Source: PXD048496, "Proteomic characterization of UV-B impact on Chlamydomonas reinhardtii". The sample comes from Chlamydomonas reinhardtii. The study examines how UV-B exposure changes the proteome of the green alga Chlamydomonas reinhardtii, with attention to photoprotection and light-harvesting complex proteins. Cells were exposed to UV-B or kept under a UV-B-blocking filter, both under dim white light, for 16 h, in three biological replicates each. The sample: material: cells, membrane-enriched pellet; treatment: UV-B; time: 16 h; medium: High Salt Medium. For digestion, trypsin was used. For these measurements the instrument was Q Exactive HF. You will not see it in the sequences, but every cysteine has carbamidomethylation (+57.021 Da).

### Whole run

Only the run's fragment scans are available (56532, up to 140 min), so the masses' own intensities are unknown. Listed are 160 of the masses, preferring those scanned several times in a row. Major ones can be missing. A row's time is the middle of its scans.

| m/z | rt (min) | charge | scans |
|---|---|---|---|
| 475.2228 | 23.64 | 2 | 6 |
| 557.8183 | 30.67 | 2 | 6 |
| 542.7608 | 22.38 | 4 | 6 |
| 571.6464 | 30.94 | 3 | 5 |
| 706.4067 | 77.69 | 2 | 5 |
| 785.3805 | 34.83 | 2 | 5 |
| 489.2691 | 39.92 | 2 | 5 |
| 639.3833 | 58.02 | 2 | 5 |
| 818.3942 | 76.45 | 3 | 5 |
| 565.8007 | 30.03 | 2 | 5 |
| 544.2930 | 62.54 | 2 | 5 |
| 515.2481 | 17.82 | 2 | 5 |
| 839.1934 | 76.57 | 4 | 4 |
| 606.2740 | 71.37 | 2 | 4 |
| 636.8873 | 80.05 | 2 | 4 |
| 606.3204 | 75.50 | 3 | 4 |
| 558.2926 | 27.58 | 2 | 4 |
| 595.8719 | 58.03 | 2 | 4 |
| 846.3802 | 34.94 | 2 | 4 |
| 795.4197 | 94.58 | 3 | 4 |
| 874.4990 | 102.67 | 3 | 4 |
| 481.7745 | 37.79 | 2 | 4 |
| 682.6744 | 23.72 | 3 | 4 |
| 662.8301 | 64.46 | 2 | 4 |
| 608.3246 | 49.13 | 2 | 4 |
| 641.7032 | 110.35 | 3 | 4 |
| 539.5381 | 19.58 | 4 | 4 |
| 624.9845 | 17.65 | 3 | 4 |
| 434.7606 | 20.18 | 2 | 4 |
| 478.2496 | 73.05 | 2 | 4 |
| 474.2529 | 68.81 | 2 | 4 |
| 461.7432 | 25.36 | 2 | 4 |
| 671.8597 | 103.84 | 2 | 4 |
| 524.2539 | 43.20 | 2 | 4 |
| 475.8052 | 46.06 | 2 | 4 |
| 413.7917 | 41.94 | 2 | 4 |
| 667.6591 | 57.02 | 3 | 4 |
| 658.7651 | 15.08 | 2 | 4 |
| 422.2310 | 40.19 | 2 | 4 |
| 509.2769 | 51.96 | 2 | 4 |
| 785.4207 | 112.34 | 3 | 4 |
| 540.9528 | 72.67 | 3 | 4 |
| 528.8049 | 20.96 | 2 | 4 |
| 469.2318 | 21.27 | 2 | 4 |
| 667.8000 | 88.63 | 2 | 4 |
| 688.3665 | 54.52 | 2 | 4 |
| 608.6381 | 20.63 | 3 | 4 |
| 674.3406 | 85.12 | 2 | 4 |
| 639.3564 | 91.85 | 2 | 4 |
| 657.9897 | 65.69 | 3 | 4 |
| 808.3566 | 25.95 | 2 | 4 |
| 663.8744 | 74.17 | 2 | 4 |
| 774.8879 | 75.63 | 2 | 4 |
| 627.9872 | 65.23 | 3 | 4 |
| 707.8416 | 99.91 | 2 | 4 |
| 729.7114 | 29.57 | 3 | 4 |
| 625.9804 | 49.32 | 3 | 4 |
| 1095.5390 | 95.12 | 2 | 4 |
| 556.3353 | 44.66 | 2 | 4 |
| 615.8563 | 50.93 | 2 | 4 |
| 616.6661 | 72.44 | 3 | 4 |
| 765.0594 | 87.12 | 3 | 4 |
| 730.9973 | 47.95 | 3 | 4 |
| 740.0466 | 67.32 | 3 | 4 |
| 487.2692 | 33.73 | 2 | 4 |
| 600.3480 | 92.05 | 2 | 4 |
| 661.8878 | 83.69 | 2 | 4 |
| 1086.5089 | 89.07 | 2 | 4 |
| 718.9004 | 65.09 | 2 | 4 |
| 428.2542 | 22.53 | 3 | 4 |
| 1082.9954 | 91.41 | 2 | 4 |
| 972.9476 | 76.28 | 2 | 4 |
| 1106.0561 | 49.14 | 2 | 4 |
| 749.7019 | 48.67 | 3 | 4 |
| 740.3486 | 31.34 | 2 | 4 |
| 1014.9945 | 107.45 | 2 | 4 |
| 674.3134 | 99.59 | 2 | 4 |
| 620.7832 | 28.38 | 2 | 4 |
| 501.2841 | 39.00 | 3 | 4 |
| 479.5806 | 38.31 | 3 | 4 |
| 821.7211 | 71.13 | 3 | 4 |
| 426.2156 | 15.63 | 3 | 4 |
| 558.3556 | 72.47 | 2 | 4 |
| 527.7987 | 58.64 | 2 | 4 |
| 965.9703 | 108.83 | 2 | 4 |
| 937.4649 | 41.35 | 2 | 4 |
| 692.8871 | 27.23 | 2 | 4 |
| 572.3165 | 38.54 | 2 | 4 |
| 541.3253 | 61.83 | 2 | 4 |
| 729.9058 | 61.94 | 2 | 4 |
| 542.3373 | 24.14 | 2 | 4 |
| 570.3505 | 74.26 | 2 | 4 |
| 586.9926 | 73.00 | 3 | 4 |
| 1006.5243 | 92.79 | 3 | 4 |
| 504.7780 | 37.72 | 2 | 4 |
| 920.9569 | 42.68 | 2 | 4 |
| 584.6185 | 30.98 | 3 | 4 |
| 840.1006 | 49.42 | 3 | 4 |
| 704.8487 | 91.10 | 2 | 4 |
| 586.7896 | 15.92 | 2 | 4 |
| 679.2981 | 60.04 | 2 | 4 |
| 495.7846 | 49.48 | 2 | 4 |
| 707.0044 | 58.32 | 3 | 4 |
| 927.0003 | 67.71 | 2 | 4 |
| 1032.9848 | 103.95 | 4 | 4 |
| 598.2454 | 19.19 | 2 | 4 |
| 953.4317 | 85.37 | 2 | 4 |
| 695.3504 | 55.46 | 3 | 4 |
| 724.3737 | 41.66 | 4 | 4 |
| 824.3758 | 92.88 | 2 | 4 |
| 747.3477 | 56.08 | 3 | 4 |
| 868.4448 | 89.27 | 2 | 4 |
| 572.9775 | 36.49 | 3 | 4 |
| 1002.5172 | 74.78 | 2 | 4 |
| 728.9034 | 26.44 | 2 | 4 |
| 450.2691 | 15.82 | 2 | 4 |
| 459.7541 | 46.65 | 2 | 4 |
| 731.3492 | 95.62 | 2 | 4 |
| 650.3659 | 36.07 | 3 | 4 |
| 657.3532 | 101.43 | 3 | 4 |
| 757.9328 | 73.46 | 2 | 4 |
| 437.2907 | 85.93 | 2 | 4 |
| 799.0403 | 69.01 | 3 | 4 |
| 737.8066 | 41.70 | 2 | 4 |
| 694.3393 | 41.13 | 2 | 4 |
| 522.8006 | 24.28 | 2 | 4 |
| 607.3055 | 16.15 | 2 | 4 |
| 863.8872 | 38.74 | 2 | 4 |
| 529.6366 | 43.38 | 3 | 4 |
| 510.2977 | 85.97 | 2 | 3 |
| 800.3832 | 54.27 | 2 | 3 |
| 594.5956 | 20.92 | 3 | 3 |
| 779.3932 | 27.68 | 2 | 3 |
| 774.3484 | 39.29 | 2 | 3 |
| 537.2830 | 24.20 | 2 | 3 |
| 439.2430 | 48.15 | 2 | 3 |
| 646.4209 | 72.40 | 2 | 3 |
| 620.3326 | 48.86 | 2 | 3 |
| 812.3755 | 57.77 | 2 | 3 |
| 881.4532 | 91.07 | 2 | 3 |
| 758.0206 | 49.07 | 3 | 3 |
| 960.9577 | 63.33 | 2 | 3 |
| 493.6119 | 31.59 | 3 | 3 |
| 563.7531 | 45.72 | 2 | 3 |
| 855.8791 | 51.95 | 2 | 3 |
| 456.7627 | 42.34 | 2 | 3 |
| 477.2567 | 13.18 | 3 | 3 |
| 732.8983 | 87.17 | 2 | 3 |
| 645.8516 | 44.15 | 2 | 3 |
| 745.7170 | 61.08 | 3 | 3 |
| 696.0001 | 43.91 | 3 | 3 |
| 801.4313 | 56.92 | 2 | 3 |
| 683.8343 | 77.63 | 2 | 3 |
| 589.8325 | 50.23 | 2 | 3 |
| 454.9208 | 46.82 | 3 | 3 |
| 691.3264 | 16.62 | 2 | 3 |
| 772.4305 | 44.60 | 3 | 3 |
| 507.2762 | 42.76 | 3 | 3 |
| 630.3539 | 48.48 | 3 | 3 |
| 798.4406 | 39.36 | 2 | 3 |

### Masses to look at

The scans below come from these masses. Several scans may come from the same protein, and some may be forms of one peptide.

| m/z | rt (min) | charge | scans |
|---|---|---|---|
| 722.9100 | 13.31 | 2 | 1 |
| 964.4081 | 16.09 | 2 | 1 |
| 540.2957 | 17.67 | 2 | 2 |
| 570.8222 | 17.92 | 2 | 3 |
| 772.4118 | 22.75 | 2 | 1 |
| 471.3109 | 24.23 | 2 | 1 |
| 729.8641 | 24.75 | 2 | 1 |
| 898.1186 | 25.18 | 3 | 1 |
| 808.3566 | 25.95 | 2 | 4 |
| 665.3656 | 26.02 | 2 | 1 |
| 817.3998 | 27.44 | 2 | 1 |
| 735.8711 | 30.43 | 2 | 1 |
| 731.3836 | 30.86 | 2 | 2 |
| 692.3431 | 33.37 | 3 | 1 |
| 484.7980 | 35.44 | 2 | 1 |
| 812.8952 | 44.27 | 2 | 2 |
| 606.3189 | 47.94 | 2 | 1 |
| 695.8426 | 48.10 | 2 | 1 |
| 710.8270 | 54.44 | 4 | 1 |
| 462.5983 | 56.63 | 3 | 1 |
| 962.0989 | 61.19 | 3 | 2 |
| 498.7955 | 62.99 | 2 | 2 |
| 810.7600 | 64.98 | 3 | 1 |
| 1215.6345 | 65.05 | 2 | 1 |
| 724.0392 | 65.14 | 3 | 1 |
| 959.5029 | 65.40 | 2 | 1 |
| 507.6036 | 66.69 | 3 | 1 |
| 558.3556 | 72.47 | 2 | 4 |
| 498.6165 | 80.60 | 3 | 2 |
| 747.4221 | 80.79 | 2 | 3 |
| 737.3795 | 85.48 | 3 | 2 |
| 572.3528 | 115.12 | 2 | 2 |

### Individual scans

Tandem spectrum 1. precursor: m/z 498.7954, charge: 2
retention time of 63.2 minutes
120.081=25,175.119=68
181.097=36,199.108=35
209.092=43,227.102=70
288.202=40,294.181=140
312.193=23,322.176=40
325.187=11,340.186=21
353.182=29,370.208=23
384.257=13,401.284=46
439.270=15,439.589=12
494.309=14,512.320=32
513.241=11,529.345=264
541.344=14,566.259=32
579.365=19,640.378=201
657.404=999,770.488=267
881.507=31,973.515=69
Assignment: (fo)-PTIQQLIR
Confidence: likely, 80%
Other candidates: -
From: Small ribosomal subunit protein uS12c (rps12, P14149), if the peptide is right
Annotation:
ion	m/z
y1	175.119
a2	199.108
b2-H2O	209.092
b2	227.102
y2	288.202
a3	312.193
b3-H2O	322.176
b3	340.186
IQQ internal	370.208
y3-NH3	384.257
y3	401.284
y4-NH3	512.320
y4	529.345
y5-NH3	640.378
y5	657.404
y6	770.488

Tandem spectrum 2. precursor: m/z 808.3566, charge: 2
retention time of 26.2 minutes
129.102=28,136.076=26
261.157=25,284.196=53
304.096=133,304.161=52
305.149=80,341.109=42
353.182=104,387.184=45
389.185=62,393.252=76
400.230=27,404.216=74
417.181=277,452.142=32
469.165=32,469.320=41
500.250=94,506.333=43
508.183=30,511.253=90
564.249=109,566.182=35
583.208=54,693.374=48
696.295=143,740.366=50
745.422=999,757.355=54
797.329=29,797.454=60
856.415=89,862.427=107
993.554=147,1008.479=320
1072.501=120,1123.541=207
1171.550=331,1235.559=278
Assignment: (pyro)-QDNQNLYM(ox)VSYNK
Confidence: very likely, 90%
Other candidates: -
From: Small ribosomal subunit protein uS2c (rps2, A0A218N8X3)
Annotation:
ion	m/z
y1-H2O	129.102
Y immonium	136.076
y2	261.157
b3	341.109
b4-NH3	452.142
b4	469.165
y4	511.253
b5-NH3	566.182
b5	583.208
b6	696.295
y6	757.355
y7-CH4SO	856.415

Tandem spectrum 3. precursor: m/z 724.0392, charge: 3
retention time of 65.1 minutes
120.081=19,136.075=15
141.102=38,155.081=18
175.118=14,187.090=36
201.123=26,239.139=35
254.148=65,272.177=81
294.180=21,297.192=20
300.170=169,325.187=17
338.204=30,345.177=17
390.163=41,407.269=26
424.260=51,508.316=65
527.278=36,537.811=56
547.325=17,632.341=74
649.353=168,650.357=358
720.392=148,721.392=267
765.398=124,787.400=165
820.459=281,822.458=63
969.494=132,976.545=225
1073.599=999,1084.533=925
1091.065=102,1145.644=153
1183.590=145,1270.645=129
Assignment: VTTATAQNLSVN(deam)GFEQTLFK
Confidence: very likely, 90%
Other candidates: -
From: Small ribosomal subunit protein uS2c (rps2, A0A218N8X3)
Annotation:
ion	m/z
F immonium	120.081
b2	201.123
y2	294.180
TATA internal	345.177
y3	407.269
y4	508.316
b6-H2O	527.278
b8	787.400
y8	969.494
y9	1084.533
y10	1183.590
y11	1270.645

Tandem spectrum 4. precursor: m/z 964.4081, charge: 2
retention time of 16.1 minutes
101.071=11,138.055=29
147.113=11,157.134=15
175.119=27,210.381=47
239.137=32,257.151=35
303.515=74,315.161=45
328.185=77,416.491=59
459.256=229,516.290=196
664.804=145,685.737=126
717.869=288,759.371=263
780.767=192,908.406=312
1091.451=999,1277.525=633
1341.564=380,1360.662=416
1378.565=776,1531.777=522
Assignment: AM(ox)GSSVTWCGDAGDAQAAR selected as M+1
Confidence: very likely, 90%
Other candidates: -
From: 3-hydroxyisobutyrate dehydrogenase (CHLRE_14g630859v5, A0A2K3CYQ5)
Annotation:
ion	m/z
Q immonium	101.071
y1	175.119
y5	516.290
y8	759.371
y11	1091.451
y12	1277.525
y13	1378.565

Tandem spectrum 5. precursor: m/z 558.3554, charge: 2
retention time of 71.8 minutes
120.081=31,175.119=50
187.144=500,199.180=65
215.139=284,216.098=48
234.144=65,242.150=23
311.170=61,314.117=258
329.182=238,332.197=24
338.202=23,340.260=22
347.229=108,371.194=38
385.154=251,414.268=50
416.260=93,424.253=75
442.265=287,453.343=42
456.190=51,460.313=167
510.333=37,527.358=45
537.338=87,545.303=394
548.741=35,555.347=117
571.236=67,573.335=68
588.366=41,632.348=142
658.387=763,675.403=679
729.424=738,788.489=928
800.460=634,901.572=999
Assignment: TLILSQLLSK
Confidence: near certain, 99%
Other candidates: -
From: Small ribosomal subunit protein uS2c (rps2, A0A218N8X3)
Annotation:
ion	m/z
a2	187.144
b2	215.139
SQ internal	216.098
y2	234.144
QL internal	242.150
LSQ-H2O internal	311.170
LSQ internal	329.182
y6²⁺	338.202
LIL internal	340.260
y3	347.229
ILSQ internal	442.265
y4	460.313
b5-H2O	510.333
y5	588.366
y6	675.403
y7	788.489
y8	901.572

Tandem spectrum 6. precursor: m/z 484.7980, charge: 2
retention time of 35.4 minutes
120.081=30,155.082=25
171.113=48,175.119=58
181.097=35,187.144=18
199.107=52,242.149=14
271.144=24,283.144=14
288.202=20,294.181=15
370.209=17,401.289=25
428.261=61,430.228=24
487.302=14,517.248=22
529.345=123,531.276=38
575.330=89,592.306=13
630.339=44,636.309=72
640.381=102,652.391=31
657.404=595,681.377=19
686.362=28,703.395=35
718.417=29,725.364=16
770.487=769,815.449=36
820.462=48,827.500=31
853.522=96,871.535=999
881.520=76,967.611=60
Assignment: PTIQQLIR
Confidence: near certain, 99%
Other candidates: -
From: Small ribosomal subunit protein uS12c (rps12, P14149)
Annotation:
ion	m/z
a2	171.113
y1	175.119
b2-H2O	181.097
b2	199.107
IQ internal	242.149
y2	288.202
b3-H2O	294.181
IQQ internal	370.209
y3	401.289
y4	529.345
y5-NH3	640.381
y5	657.404
y6	770.487
y7-H2O	853.522
y7	871.535

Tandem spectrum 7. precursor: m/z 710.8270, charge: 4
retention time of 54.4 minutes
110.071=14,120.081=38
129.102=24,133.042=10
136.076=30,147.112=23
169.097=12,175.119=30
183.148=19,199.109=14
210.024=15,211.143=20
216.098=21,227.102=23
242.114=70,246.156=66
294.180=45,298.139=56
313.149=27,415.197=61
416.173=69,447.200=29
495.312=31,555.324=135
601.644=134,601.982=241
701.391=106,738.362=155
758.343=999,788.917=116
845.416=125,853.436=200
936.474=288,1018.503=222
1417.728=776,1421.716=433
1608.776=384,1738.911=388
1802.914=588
Assignment: MFHIVDTNCNPGLADHFIPANDDAR
Confidence: very likely, 90%
Other candidates: -
From: Small ribosomal subunit protein uS2c (rps2, A0A218N8X3)
Annotation:
ion	m/z
H immonium	110.071
F immonium	120.081
C(cam) immonium	133.042
y1	175.119
y2	246.156
b3	416.173
y7	758.343
y9	1018.503
y15	1608.776

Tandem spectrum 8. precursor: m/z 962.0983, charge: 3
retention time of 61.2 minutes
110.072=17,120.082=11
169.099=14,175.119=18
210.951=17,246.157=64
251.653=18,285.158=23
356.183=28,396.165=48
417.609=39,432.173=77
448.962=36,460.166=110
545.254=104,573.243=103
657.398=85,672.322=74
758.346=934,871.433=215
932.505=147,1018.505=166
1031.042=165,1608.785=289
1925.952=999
Assignment: (fo)-M(ox)FHIVDTNCNPGLADHFIPANDDAR
Confidence: long shot, 35%
Other candidates: -
From: Small ribosomal subunit protein uS2c (rps2, A0A218N8X3), if the peptide is right
Annotation:
ion	m/z
H immonium	110.072
F immonium	120.082
PA internal	169.099
y1	175.119
y2	246.157
b3-CH4SO	396.165
a3	432.173
b3	460.166
a4	545.254
b4	573.243
b5	672.322
y7	758.346
y8	871.433
y9	1018.505
y15	1608.785

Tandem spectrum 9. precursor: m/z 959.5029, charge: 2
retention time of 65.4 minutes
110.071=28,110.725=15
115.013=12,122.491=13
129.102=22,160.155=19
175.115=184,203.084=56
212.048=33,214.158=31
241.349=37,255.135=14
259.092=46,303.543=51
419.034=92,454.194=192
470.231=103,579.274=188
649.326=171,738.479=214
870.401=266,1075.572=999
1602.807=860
Assignment: MAIPTESLGTETLLNTAR
Confidence: toss-up, 60%
Other candidates: -
From: T-complex protein 1 subunit alpha (CHLRE_10g439100v5, A8IIP9), if the peptide is right
Annotation:
ion	m/z
b2	203.084
y10	1075.572
y15	1602.807

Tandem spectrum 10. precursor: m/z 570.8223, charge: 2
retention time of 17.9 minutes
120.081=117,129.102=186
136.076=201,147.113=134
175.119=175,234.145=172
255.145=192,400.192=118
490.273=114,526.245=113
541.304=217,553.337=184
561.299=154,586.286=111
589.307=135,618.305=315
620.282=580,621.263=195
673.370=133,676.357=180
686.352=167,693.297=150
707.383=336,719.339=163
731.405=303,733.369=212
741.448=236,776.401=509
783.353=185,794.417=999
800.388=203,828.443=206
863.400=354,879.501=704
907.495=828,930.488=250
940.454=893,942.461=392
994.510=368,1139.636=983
Assignment: (fo)-TNRPPLSLSK
Confidence: likely, 75%
Other candidates: T(fo)NRPPLSLSK, long shot, 5%
From: Large ribosomal subunit protein uL15/eL18 domain-containing protein (CHLRE_12g512600v5, A8IKZ2), if the peptide is right
Annotation under the best match:
ion	m/z
y1-H2O	129.102
y1	147.113
y2	234.145
b3	400.192
b6	707.383
y7	741.448
b7-H2O	776.401
b7	794.417
a8	879.501
b8	907.495

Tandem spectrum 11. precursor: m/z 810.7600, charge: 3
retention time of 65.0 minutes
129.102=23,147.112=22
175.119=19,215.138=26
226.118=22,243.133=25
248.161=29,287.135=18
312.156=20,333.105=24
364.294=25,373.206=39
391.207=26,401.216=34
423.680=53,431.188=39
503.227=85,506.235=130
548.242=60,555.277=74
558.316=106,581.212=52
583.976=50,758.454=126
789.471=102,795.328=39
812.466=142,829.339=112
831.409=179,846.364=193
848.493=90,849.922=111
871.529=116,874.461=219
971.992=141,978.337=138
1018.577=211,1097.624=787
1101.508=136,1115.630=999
Assignment: TNATETNNLAALTPGATLDVTITK
Confidence: very likely, 90%
Other candidates: -
From: Small ribosomal subunit protein uS2c (rps2, A0A218N8X3)
Annotation:
ion	m/z
y1-H2O	129.102
y1	147.112
LT internal	215.138
PGA internal	226.118
y2	248.161
b3	287.135
PGATLD internal	555.277
y11²⁺	558.316
y7	789.471
b8-NH3	829.339
b8	846.364
y10	1018.577
y11-H2O	1097.624
b11	1101.508
y11	1115.630

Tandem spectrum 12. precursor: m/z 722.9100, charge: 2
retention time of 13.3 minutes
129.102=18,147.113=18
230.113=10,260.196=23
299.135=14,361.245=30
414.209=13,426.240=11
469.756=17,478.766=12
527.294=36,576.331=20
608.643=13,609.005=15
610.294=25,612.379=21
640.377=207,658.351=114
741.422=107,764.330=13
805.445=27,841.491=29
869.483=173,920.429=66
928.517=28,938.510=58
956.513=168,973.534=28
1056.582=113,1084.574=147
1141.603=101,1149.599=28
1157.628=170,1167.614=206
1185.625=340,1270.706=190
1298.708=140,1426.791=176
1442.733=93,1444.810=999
Assignment: RQELITQSQTLK
Confidence: near certain, 99%
Other candidates: -
From: Small ribosomal subunit protein uS2c (rps2, A0A218N8X3)
Annotation:
ion	m/z
y1-H2O	129.102
y1	147.113
TQ internal	230.113
y2	260.196
y3	361.245
b3	414.209
b7-H2O²⁺	426.240
b8-H2O²⁺	469.756
b8²⁺	478.766
b4	527.294
y5	576.331
a5	612.379
b5	640.377
b6	741.422
y7	805.445
a7	841.491
b7	869.483
a8	928.517
b8-H2O	938.510
b8	956.513
a9	1056.582
b9	1084.574
a10	1157.628
b10-H2O	1167.614
b10	1185.625
y11-H2O	1270.706
b11	1298.708
precursor	1444.810

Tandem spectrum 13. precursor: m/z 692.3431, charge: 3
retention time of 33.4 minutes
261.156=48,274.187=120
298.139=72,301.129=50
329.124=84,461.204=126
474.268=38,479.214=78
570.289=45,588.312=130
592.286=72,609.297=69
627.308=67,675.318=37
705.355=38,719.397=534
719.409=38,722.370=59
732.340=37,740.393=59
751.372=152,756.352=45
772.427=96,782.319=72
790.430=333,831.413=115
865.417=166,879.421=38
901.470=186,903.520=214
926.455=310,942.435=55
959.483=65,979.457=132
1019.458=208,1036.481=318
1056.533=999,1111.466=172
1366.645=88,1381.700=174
Assignment: LGPNSTGIADLGNNYNNVNK
Confidence: near certain, 99%
Other candidates: -
From: Small ribosomal subunit protein uS2c (rps2, A0A218N8X3)
Annotation:
ion	m/z
y2	261.156
y4	474.268
b6	570.289
y5	588.312
b7-H2O	609.297
b7	627.308
b8	740.393
y6	751.372
y7	865.417
b10	926.455
y8	979.457
y9-NH3	1019.458
y9	1036.481

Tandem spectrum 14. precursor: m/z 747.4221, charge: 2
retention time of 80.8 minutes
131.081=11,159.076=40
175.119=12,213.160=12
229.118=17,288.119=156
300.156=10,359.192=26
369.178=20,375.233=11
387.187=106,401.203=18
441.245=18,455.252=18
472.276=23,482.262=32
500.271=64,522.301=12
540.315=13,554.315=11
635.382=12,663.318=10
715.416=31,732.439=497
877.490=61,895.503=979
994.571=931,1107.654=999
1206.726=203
Assignment: SAEVLVYPIFTVR
Confidence: near certain, 99%
Other candidates: -
From: Cytochrome b559 subunit beta (psbF, Q08363)
Annotation:
ion	m/z
a2	131.081
b2	159.076
y1	175.119
VL internal	213.160
EV internal	229.118
b3	288.119
AEV internal	300.156
a4	359.192
b4-H2O	369.178
y3	375.233
b4	387.187
a5	472.276
b5-H2O	482.262
b5	500.271
y4	522.301
y5	635.382
y6-NH3	715.416
y6	732.439
y7-H2O	877.490
y7	895.503
y8	994.571
y9	1107.654
y10	1206.726

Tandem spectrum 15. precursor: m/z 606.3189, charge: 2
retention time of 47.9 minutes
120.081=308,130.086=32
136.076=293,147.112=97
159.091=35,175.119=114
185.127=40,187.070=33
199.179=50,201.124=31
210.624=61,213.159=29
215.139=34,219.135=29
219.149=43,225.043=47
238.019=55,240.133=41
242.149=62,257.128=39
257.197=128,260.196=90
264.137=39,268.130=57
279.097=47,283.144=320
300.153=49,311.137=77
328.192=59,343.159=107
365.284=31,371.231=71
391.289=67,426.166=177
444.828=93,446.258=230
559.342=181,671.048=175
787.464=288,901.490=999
Assignment: FYDVQLGELK
Confidence: near certain, 99%
Other candidates: -
From: Small-subunit processome Utp12 domain-containing protein (CHLRE_12g538500v5, A0A2K3D5C1)
Annotation:
ion	m/z
F immonium	120.081
y1-NH3	130.086
Y immonium	136.076
y1	147.112
GE internal	187.070
QL internal	242.149
y2	260.196
YD internal	279.097
a2	283.144
LGE internal	300.153
b2	311.137
DVQ internal	343.159
y3-H2O	371.231
b3	426.166
y4	446.258
y5	559.342
y8	901.490

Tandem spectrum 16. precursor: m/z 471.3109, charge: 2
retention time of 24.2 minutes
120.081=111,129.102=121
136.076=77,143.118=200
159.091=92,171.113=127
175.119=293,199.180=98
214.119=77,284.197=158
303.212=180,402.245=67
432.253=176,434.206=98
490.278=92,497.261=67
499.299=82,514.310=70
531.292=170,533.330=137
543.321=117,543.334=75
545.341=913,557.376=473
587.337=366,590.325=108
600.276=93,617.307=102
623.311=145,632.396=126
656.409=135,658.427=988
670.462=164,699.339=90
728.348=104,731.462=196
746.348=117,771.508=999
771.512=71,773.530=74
Assignment: GILLLEKR
Confidence: near certain, 99%
Other candidates: -
From: Small ribosomal subunit protein uS2c (rps2, A0A218N8X3)
Annotation:
ion	m/z
a2	143.118
b2	171.113
y1	175.119
b3	284.197
y2	303.212
y3	432.253
y4	545.341
y5	658.427
y6	771.508

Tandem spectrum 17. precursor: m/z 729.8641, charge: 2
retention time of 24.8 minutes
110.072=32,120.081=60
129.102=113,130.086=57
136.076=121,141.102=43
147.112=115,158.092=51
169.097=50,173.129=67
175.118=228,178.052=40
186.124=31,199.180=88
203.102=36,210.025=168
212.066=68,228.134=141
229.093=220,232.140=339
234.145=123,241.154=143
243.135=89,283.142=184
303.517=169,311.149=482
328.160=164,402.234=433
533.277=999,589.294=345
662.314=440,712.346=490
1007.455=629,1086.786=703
Assignment: NNVEAGVLEPAMSK
Confidence: very likely, 90%
Other candidates: -
From: T-complex protein 1 subunit alpha (CHLRE_10g439100v5, A8IIP9)
Annotation:
ion	m/z
y1-H2O	129.102
y1-NH3	130.086
y1	147.112
b2-NH3	212.066
AGV internal	228.134
b2	229.093
y2	234.145
b3	328.160
y5	533.277
y6	662.314

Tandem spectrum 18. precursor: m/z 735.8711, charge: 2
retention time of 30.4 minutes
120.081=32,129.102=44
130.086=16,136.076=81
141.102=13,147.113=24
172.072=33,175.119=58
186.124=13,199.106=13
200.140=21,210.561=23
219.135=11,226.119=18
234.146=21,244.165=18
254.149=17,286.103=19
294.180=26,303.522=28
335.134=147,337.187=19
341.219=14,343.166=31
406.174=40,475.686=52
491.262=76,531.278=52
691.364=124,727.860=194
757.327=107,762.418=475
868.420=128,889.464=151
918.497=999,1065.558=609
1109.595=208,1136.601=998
Assignment: NGYAFGVATVSTQR
Confidence: near certain, 99%
Other candidates: -
From: Small ribosomal subunit protein uS2c (rps2, A0A218N8X3)
Annotation:
ion	m/z
F immonium	120.081
Y immonium	136.076
b2	172.072
y1	175.119
b3	335.134
b4	406.174
y4	491.262
y6	691.364
y7	762.418
y9	918.497
y10	1065.558
y11	1136.601

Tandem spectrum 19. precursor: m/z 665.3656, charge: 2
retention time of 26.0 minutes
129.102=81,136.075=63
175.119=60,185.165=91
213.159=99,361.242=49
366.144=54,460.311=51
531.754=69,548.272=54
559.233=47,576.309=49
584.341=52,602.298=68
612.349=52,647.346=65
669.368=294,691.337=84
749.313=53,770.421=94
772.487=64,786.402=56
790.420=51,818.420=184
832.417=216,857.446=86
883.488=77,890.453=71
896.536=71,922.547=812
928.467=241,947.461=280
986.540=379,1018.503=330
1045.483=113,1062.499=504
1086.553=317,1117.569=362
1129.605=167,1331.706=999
Assignment: LVVAEGGEDVTLK
Confidence: near certain, 99%
Other candidates: -
From: Protein-serine/threonine kinase (CHLRE_05g241750v5, A8I520)
Annotation:
ion	m/z
y1-H2O	129.102
a2	185.165
b2	213.159
y3	361.242
y4	460.311
y8	818.420
y9	947.461
y10	1018.503
y11	1117.569

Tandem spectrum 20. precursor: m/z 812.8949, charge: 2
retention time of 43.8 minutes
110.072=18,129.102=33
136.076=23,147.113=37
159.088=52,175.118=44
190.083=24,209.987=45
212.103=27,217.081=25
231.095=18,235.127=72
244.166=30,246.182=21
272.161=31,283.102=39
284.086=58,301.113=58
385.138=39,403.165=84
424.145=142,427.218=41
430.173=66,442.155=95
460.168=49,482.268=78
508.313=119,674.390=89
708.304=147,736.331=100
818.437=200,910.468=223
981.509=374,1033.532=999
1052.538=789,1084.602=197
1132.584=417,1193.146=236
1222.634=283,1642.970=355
Assignment: EGDTGLAACELYVVK
Confidence: near certain, 99%
Other candidates: -
From: cGMP-dependent protein kinase (CL-PK2, Q9FXQ0)
Annotation:
ion	m/z
y1-H2O	129.102
Y immonium	136.076
y1	147.113
y2	246.182
TGL internal	272.161
b3-H2O	284.086
b4-H2O	385.138
CEL internal	403.165
b5-H2O	442.155
b5	460.168
y4	508.313
y7	910.468
y8	981.509
y9	1052.538

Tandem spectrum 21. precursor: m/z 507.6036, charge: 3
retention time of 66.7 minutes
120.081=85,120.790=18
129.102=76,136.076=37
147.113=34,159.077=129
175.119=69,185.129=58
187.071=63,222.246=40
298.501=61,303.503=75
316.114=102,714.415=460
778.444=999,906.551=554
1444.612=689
Assignment: DAADELKFTELLR
Confidence: very likely, 90%
Other candidates: -
From: Protein-serine/threonine kinase (CHLRE_05g241750v5, A8I520)
Annotation:
ion	m/z
F immonium	120.081
a2	159.077
y1	175.119
b2	187.071
ADE internal	316.114
y6	778.444
y7	906.551

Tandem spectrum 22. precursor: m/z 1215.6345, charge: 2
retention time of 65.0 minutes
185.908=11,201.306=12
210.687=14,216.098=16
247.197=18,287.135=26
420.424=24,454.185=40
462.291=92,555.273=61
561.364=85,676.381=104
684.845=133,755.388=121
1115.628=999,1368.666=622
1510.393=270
Assignment: TNATETNNLAALTPGATLDVTITK
Confidence: very likely, 90%
Other candidates: -
From: Small ribosomal subunit protein uS2c (rps2, A0A218N8X3)
Annotation:
ion	m/z
b2	216.098
b3	287.135
y4	462.291
PGATLD internal	555.273
y5	561.364
y6	676.381
y11	1115.628

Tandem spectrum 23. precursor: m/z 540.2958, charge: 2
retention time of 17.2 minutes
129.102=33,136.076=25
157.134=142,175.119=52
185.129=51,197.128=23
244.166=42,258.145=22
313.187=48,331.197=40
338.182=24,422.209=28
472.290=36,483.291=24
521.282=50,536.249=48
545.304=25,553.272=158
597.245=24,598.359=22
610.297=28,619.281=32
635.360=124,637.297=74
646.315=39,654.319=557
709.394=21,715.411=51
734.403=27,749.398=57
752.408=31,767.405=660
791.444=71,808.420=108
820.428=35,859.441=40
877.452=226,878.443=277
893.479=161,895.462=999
Assignment: AIQLTNTYR
Confidence: near certain, 99%
Other candidates: -
From: Small ribosomal subunit protein uS2c (rps2, A0A218N8X3)
Annotation:
ion	m/z
Y immonium	136.076
a2	157.134
y1	175.119
b2	185.129
b3	313.187
y2	338.182
y4-NH3	536.249
y4	553.272
y5-NH3	637.297
y5	654.319
y6-H2O	749.398
y6	767.405
y7-H2O	877.452
y7-NH3	878.443
y7	895.462

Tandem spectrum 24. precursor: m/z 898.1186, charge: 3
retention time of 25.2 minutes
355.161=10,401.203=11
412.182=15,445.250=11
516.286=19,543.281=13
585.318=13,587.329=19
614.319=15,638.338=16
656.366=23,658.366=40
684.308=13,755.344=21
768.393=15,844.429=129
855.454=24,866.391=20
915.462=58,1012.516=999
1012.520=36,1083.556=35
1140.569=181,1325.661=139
Assignment: ILSEAAAAQAAGQGQGQGAPAGEAAAAAGAR
Confidence: very likely, 90%
Other candidates: -
From: 3-hydroxyisobutyrate dehydrogenase (CHLRE_14g630859v5, A0A2K3CYQ5)
Annotation:
ion	m/z
PAGE internal	355.161
LSEA internal	401.203
y5	445.250
y6	516.286
b6	585.318
y7	587.329
b7	656.366
y8	658.366
y10	844.429
b9	855.454
y11	915.462
y12	1012.516
y13	1083.556
y14	1140.569
y16	1325.661

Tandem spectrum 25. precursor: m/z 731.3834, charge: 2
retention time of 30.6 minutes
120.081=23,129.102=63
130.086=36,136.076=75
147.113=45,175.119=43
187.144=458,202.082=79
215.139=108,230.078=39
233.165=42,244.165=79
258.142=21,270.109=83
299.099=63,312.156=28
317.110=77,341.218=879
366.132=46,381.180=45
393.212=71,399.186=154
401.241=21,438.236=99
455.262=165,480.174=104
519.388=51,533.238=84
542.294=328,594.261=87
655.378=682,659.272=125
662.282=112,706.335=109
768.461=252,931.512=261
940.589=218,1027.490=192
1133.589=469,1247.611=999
Assignment: TLNSDYILSNPPK
Confidence: near certain, 99%
Other candidates: -
From: Small ribosomal subunit protein uS2c (rps2, A0A218N8X3)
Annotation:
ion	m/z
y1-H2O	129.102
y1-NH3	130.086
Y immonium	136.076
y1	147.113
a2	187.144
NS internal	202.082
b2	215.139
y2	244.165
NSD-H2O internal	299.099
b3-NH3	312.156
NSD internal	317.110
y3	341.218
SDY internal	366.132
b4-NH3	399.186
y4-NH3	438.236
y4	455.262
NSDY internal	480.174
y5	542.294
y6	655.378
y7	768.461
y10	1133.589

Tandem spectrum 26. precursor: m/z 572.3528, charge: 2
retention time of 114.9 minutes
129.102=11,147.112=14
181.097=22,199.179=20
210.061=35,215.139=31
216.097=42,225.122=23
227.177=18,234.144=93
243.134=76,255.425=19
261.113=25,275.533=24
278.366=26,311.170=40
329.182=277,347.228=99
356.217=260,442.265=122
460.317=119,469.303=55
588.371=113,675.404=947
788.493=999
Against scan 5, the neutral mass is about 27.99 Da heavier. Shared peaks include that scan's y2, y3, y4, y5, y6 and y7. Moved by the same mass: that scan's b2 to 243.134.
Assignment: (fo)-TLILSQLLSK
Confidence: very likely, 90%
Other candidates: -
From: Small ribosomal subunit protein uS2c (rps2, A0A218N8X3)
Annotation:
ion	m/z
y1-H2O	129.102
y1	147.112
LI-CO internal	199.179
a2	215.139
SQ internal	216.097
b2-H2O	225.122
LI internal	227.177
y2	234.144
b2	243.134
LSQ-H2O internal	311.170
LSQ internal	329.182
y3	347.228
b3	356.217
ILSQ internal	442.265
y4	460.317
b4	469.303
y5	588.371
y6	675.404
y7	788.493

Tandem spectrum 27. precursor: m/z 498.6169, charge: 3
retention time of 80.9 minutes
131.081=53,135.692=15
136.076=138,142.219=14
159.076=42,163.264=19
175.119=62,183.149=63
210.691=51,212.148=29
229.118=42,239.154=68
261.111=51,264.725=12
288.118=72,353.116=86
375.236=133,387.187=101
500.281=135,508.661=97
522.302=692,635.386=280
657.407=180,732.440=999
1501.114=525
Same neutral mass as scan 14, in a different charge state and at about the same time. Recurring here: that scan's b2, b3, b4, y1, y3, y4, y5 and y6.
Assignment: SAEVLVYPIFTVR
Confidence: near certain, 99%
Other candidates: -
From: Cytochrome b559 subunit beta (psbF, Q08363)
Annotation:
ion	m/z
a2	131.081
Y immonium	136.076
b2	159.076
y1	175.119
EV internal	229.118
b3	288.118
y3	375.236
b4	387.187
y4	522.302
y5	635.386
y6	732.440

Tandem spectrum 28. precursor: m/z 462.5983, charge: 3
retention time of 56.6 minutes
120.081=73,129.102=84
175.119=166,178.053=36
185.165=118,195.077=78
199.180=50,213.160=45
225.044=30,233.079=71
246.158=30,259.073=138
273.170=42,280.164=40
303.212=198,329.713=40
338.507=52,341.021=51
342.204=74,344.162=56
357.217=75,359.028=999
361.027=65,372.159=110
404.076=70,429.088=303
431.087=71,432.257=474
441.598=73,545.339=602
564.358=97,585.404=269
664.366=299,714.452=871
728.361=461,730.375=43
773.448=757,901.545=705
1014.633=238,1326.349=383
Assignment: (pyro)-QM(ox)IIKDILEKR
Confidence: near certain, 99%
Other candidates: -
From: Small ribosomal subunit protein uS2c (rps2, A0A218N8X3)
Annotation:
ion	m/z
y1	175.119
b2-CH4SO	195.077
b2	259.073
y4²⁺	273.170
y2	303.212
y5²⁺	329.713
DIL internal	342.204
a3	344.162
b3	372.159
y3	432.257
y4	545.339
y9²⁺	564.358
b6-CH4SO	664.366
b6	728.361
y6	773.448
y7	901.545
y8	1014.633

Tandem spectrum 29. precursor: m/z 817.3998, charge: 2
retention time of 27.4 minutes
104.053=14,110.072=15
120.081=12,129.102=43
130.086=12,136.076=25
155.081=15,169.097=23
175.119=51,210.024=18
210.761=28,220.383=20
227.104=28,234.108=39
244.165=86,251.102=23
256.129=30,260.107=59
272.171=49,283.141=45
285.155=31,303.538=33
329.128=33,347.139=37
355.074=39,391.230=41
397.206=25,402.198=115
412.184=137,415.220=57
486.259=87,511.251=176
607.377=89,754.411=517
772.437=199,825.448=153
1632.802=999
Assignment: MQSYLDAAPGQEVPK
Confidence: very likely, 90%
Other candidates: -
From: Chlorophyll a-b binding protein, chloroplastic (CHLRE_10g454734v5, A0A2K3DBG0)
Annotation:
ion	m/z
M immonium	104.053
y1-H2O	129.102
y1-NH3	130.086
Y immonium	136.076
y2	244.165
b2	260.107
PGQ internal	283.141
b3-H2O	329.128
b3	347.139
PGQE internal	412.184
PGQEV internal	511.251
y7	754.411
y8	825.448

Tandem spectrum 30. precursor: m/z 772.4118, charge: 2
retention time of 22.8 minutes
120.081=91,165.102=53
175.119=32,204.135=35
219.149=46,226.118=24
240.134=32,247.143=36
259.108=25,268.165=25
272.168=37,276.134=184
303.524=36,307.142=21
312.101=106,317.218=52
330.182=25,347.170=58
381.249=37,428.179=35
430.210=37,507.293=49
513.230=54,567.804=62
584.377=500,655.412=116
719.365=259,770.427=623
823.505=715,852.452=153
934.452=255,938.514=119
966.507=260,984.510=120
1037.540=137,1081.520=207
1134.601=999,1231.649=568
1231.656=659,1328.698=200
Assignment: FQATASDPAAPAVIGK
Confidence: near certain, 99%
Other candidates: -
From: Chlorophyll a-b binding protein, chloroplastic (CHLRE_10g454734v5, A0A2K3DBG0)
Annotation:
ion	m/z
F immonium	120.081
y2	204.135
PAA internal	240.134
b2-NH3	259.108
PAV internal	268.165
b2	276.134
y3	317.218
b3	347.170
PAVI internal	381.249
b4-H2O	430.210
PAAPAV internal	507.293
y6	584.377
y7	655.412
y9	823.505

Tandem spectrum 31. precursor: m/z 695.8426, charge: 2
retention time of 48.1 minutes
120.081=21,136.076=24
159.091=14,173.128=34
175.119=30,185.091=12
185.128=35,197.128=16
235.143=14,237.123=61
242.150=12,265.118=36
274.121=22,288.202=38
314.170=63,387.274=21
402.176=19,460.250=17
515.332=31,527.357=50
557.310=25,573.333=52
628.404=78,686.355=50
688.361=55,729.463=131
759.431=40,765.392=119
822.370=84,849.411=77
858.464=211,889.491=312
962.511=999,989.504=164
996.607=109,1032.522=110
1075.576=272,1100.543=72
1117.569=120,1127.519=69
Assignment: LCQMGLDLVEGR
Confidence: near certain, 99%
Other candidates: -
From: T-complex protein 1 subunit alpha (CHLRE_10g439100v5, A8IIP9)
Annotation:
ion	m/z
y1	175.119
b2	274.121
b3	402.176
y4	460.250
y5	573.333
y6	688.361
y8	858.464
y9	989.504
y10-NH3	1100.543
y10	1117.569

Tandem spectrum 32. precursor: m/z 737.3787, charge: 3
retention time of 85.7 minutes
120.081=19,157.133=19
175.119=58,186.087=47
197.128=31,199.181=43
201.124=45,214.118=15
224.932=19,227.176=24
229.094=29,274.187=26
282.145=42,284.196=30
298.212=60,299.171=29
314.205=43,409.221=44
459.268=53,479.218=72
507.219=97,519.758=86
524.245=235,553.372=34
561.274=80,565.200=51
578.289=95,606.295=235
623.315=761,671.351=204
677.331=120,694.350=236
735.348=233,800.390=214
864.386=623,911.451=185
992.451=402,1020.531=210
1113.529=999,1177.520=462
Assignment: (pyro)-QIANNVAIIIGQQEEM(ox)NAVR
Confidence: near certain, 99%
Other candidates: -
From: Small ribosomal subunit protein uS2c (rps2, A0A218N8X3)
Annotation:
ion	m/z
y1	175.119
AN internal	186.087
a2	197.128
II-CO internal	199.181
NV internal	214.118
II internal	227.176
NN internal	229.094
y2	274.187
VAI internal	284.196
AII internal	298.212
IAN internal	299.171
y4	459.268
b5-NH3	507.219
b5	524.245
y5	606.295
b6	623.315
b7-NH3	677.331
b7	694.350
y6	735.348
y7-CH4SO	800.390
y7	864.386
y8	992.451
y10-CH4SO	1113.529
y10	1177.520

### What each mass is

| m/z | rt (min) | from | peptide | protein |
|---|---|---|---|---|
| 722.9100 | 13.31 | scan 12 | RQELITQSQTLK | rps2 |
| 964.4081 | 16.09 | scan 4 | AM(ox)GSSVTWCGDAGDAQAAR selected as M+1 | 3-hydroxyisobutyrate dehydrogenase (A0A2K3CYQ5) |
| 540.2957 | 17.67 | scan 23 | AIQLTNTYR | rps2 |
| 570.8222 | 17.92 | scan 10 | (fo)-TNRPPLSLSK (uncertain) | Large ribosomal subunit protein uL15/eL18 domain-containing protein (A8IKZ2), if the peptide is right |
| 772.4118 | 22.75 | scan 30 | FQATASDPAAPAVIGK | Chlorophyll a-b binding protein, chloroplastic (A0A2K3DBG0) |
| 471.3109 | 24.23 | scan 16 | GILLLEKR | rps2 |
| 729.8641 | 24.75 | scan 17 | NNVEAGVLEPAMSK | T-complex protein 1 subunit alpha (A8IIP9) |
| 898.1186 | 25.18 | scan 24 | ILSEAAAAQAAGQGQGQGAPAGEAAAAAGAR | 3-hydroxyisobutyrate dehydrogenase (A0A2K3CYQ5) |
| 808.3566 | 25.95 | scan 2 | (pyro)-QDNQNLYM(ox)VSYNK | rps2 |
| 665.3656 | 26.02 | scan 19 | LVVAEGGEDVTLK | Protein-serine/threonine kinase (A8I520) |
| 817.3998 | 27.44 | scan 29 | MQSYLDAAPGQEVPK | Chlorophyll a-b binding protein, chloroplastic (A0A2K3DBG0) |
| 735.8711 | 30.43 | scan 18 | NGYAFGVATVSTQR | rps2 |
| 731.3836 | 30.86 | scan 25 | TLNSDYILSNPPK | rps2 |
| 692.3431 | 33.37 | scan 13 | LGPNSTGIADLGNNYNNVNK | rps2 |
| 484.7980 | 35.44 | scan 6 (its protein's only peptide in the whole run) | PTIQQLIR | rps12 (rests on one peptide) |
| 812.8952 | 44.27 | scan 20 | EGDTGLAACELYVVK | CL-PK2 |
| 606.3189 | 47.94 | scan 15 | FYDVQLGELK | Small-subunit processome Utp12 domain-containing protein (A0A2K3D5C1) |
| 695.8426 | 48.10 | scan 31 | LCQMGLDLVEGR | T-complex protein 1 subunit alpha (A8IIP9) |
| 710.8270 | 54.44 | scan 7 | MFHIVDTNCNPGLADHFIPANDDAR | rps2 |
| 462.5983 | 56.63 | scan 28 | (pyro)-QM(ox)IIKDILEKR | rps2 |
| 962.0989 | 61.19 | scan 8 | (fo)-M(ox)FHIVDTNCNPGLADHFIPANDDAR (only a guess) | rps2, if the peptide is right |
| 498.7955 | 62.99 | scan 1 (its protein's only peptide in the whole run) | (fo)-PTIQQLIR (uncertain) | rps12, if the peptide is right (rests on one peptide) |
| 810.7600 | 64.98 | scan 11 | TNATETNNLAALTPGATLDVTITK | rps2 |
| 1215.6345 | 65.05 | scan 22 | TNATETNNLAALTPGATLDVTITK | rps2 |
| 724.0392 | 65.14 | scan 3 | VTTATAQNLSVN(deam)GFEQTLFK | rps2 |
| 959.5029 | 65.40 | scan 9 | MAIPTESLGTETLLNTAR (uncertain) | T-complex protein 1 subunit alpha (A8IIP9), if the peptide is right |
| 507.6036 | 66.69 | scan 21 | DAADELKFTELLR | Protein-serine/threonine kinase (A8I520) |
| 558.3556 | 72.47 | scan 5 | TLILSQLLSK | rps2 |
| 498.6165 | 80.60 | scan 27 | SAEVLVYPIFTVR | psbF |
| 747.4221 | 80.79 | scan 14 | SAEVLVYPIFTVR | psbF |
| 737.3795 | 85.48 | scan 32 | (pyro)-QIANNVAIIIGQQEEM(ox)NAVR | rps2 |
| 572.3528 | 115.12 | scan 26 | (fo)-TLILSQLLSK | rps2 |

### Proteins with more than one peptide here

- Scans 2, 3, 5, 7, 11, 12, 13, 16, 18, 22, 23, 25, 26, 28 and 32: 13 peptides of Small ribosomal subunit protein uS2c (rps2, A0A218N8X3). These scans cover residues 94-137, 160-173, 210-229, 446-456, 524-531, 538-549, 552-560, 595-607, 610-622, 654-663, 827-846 and 855-879 of its 910 residues. Scan 8 may belong here too.
- Scans 4 and 24: 2 peptides of 3-hydroxyisobutyrate dehydrogenase (CHLRE_14g630859v5, A0A2K3CYQ5). These scans cover residues 59-89 and 242-260 of its 403 residues.
- Scans 17 and 31: 2 peptides of T-complex protein 1 subunit alpha (CHLRE_10g439100v5, A8IIP9). These scans cover residues 492-503 and 506-519 of its 551 residues. Scan 9 may belong here too.
- Scans 19 and 21: 2 peptides of Protein-serine/threonine kinase (CHLRE_05g241750v5, A8I520). These scans cover residues 135-147 and 298-310 of its 401 residues.
- Scans 29 and 30: 2 peptides of Chlorophyll a-b binding protein, chloroplastic (CHLRE_10g454734v5, A0A2K3DBG0). These scans cover residues 160-174 and 272-287 of its 869 residues.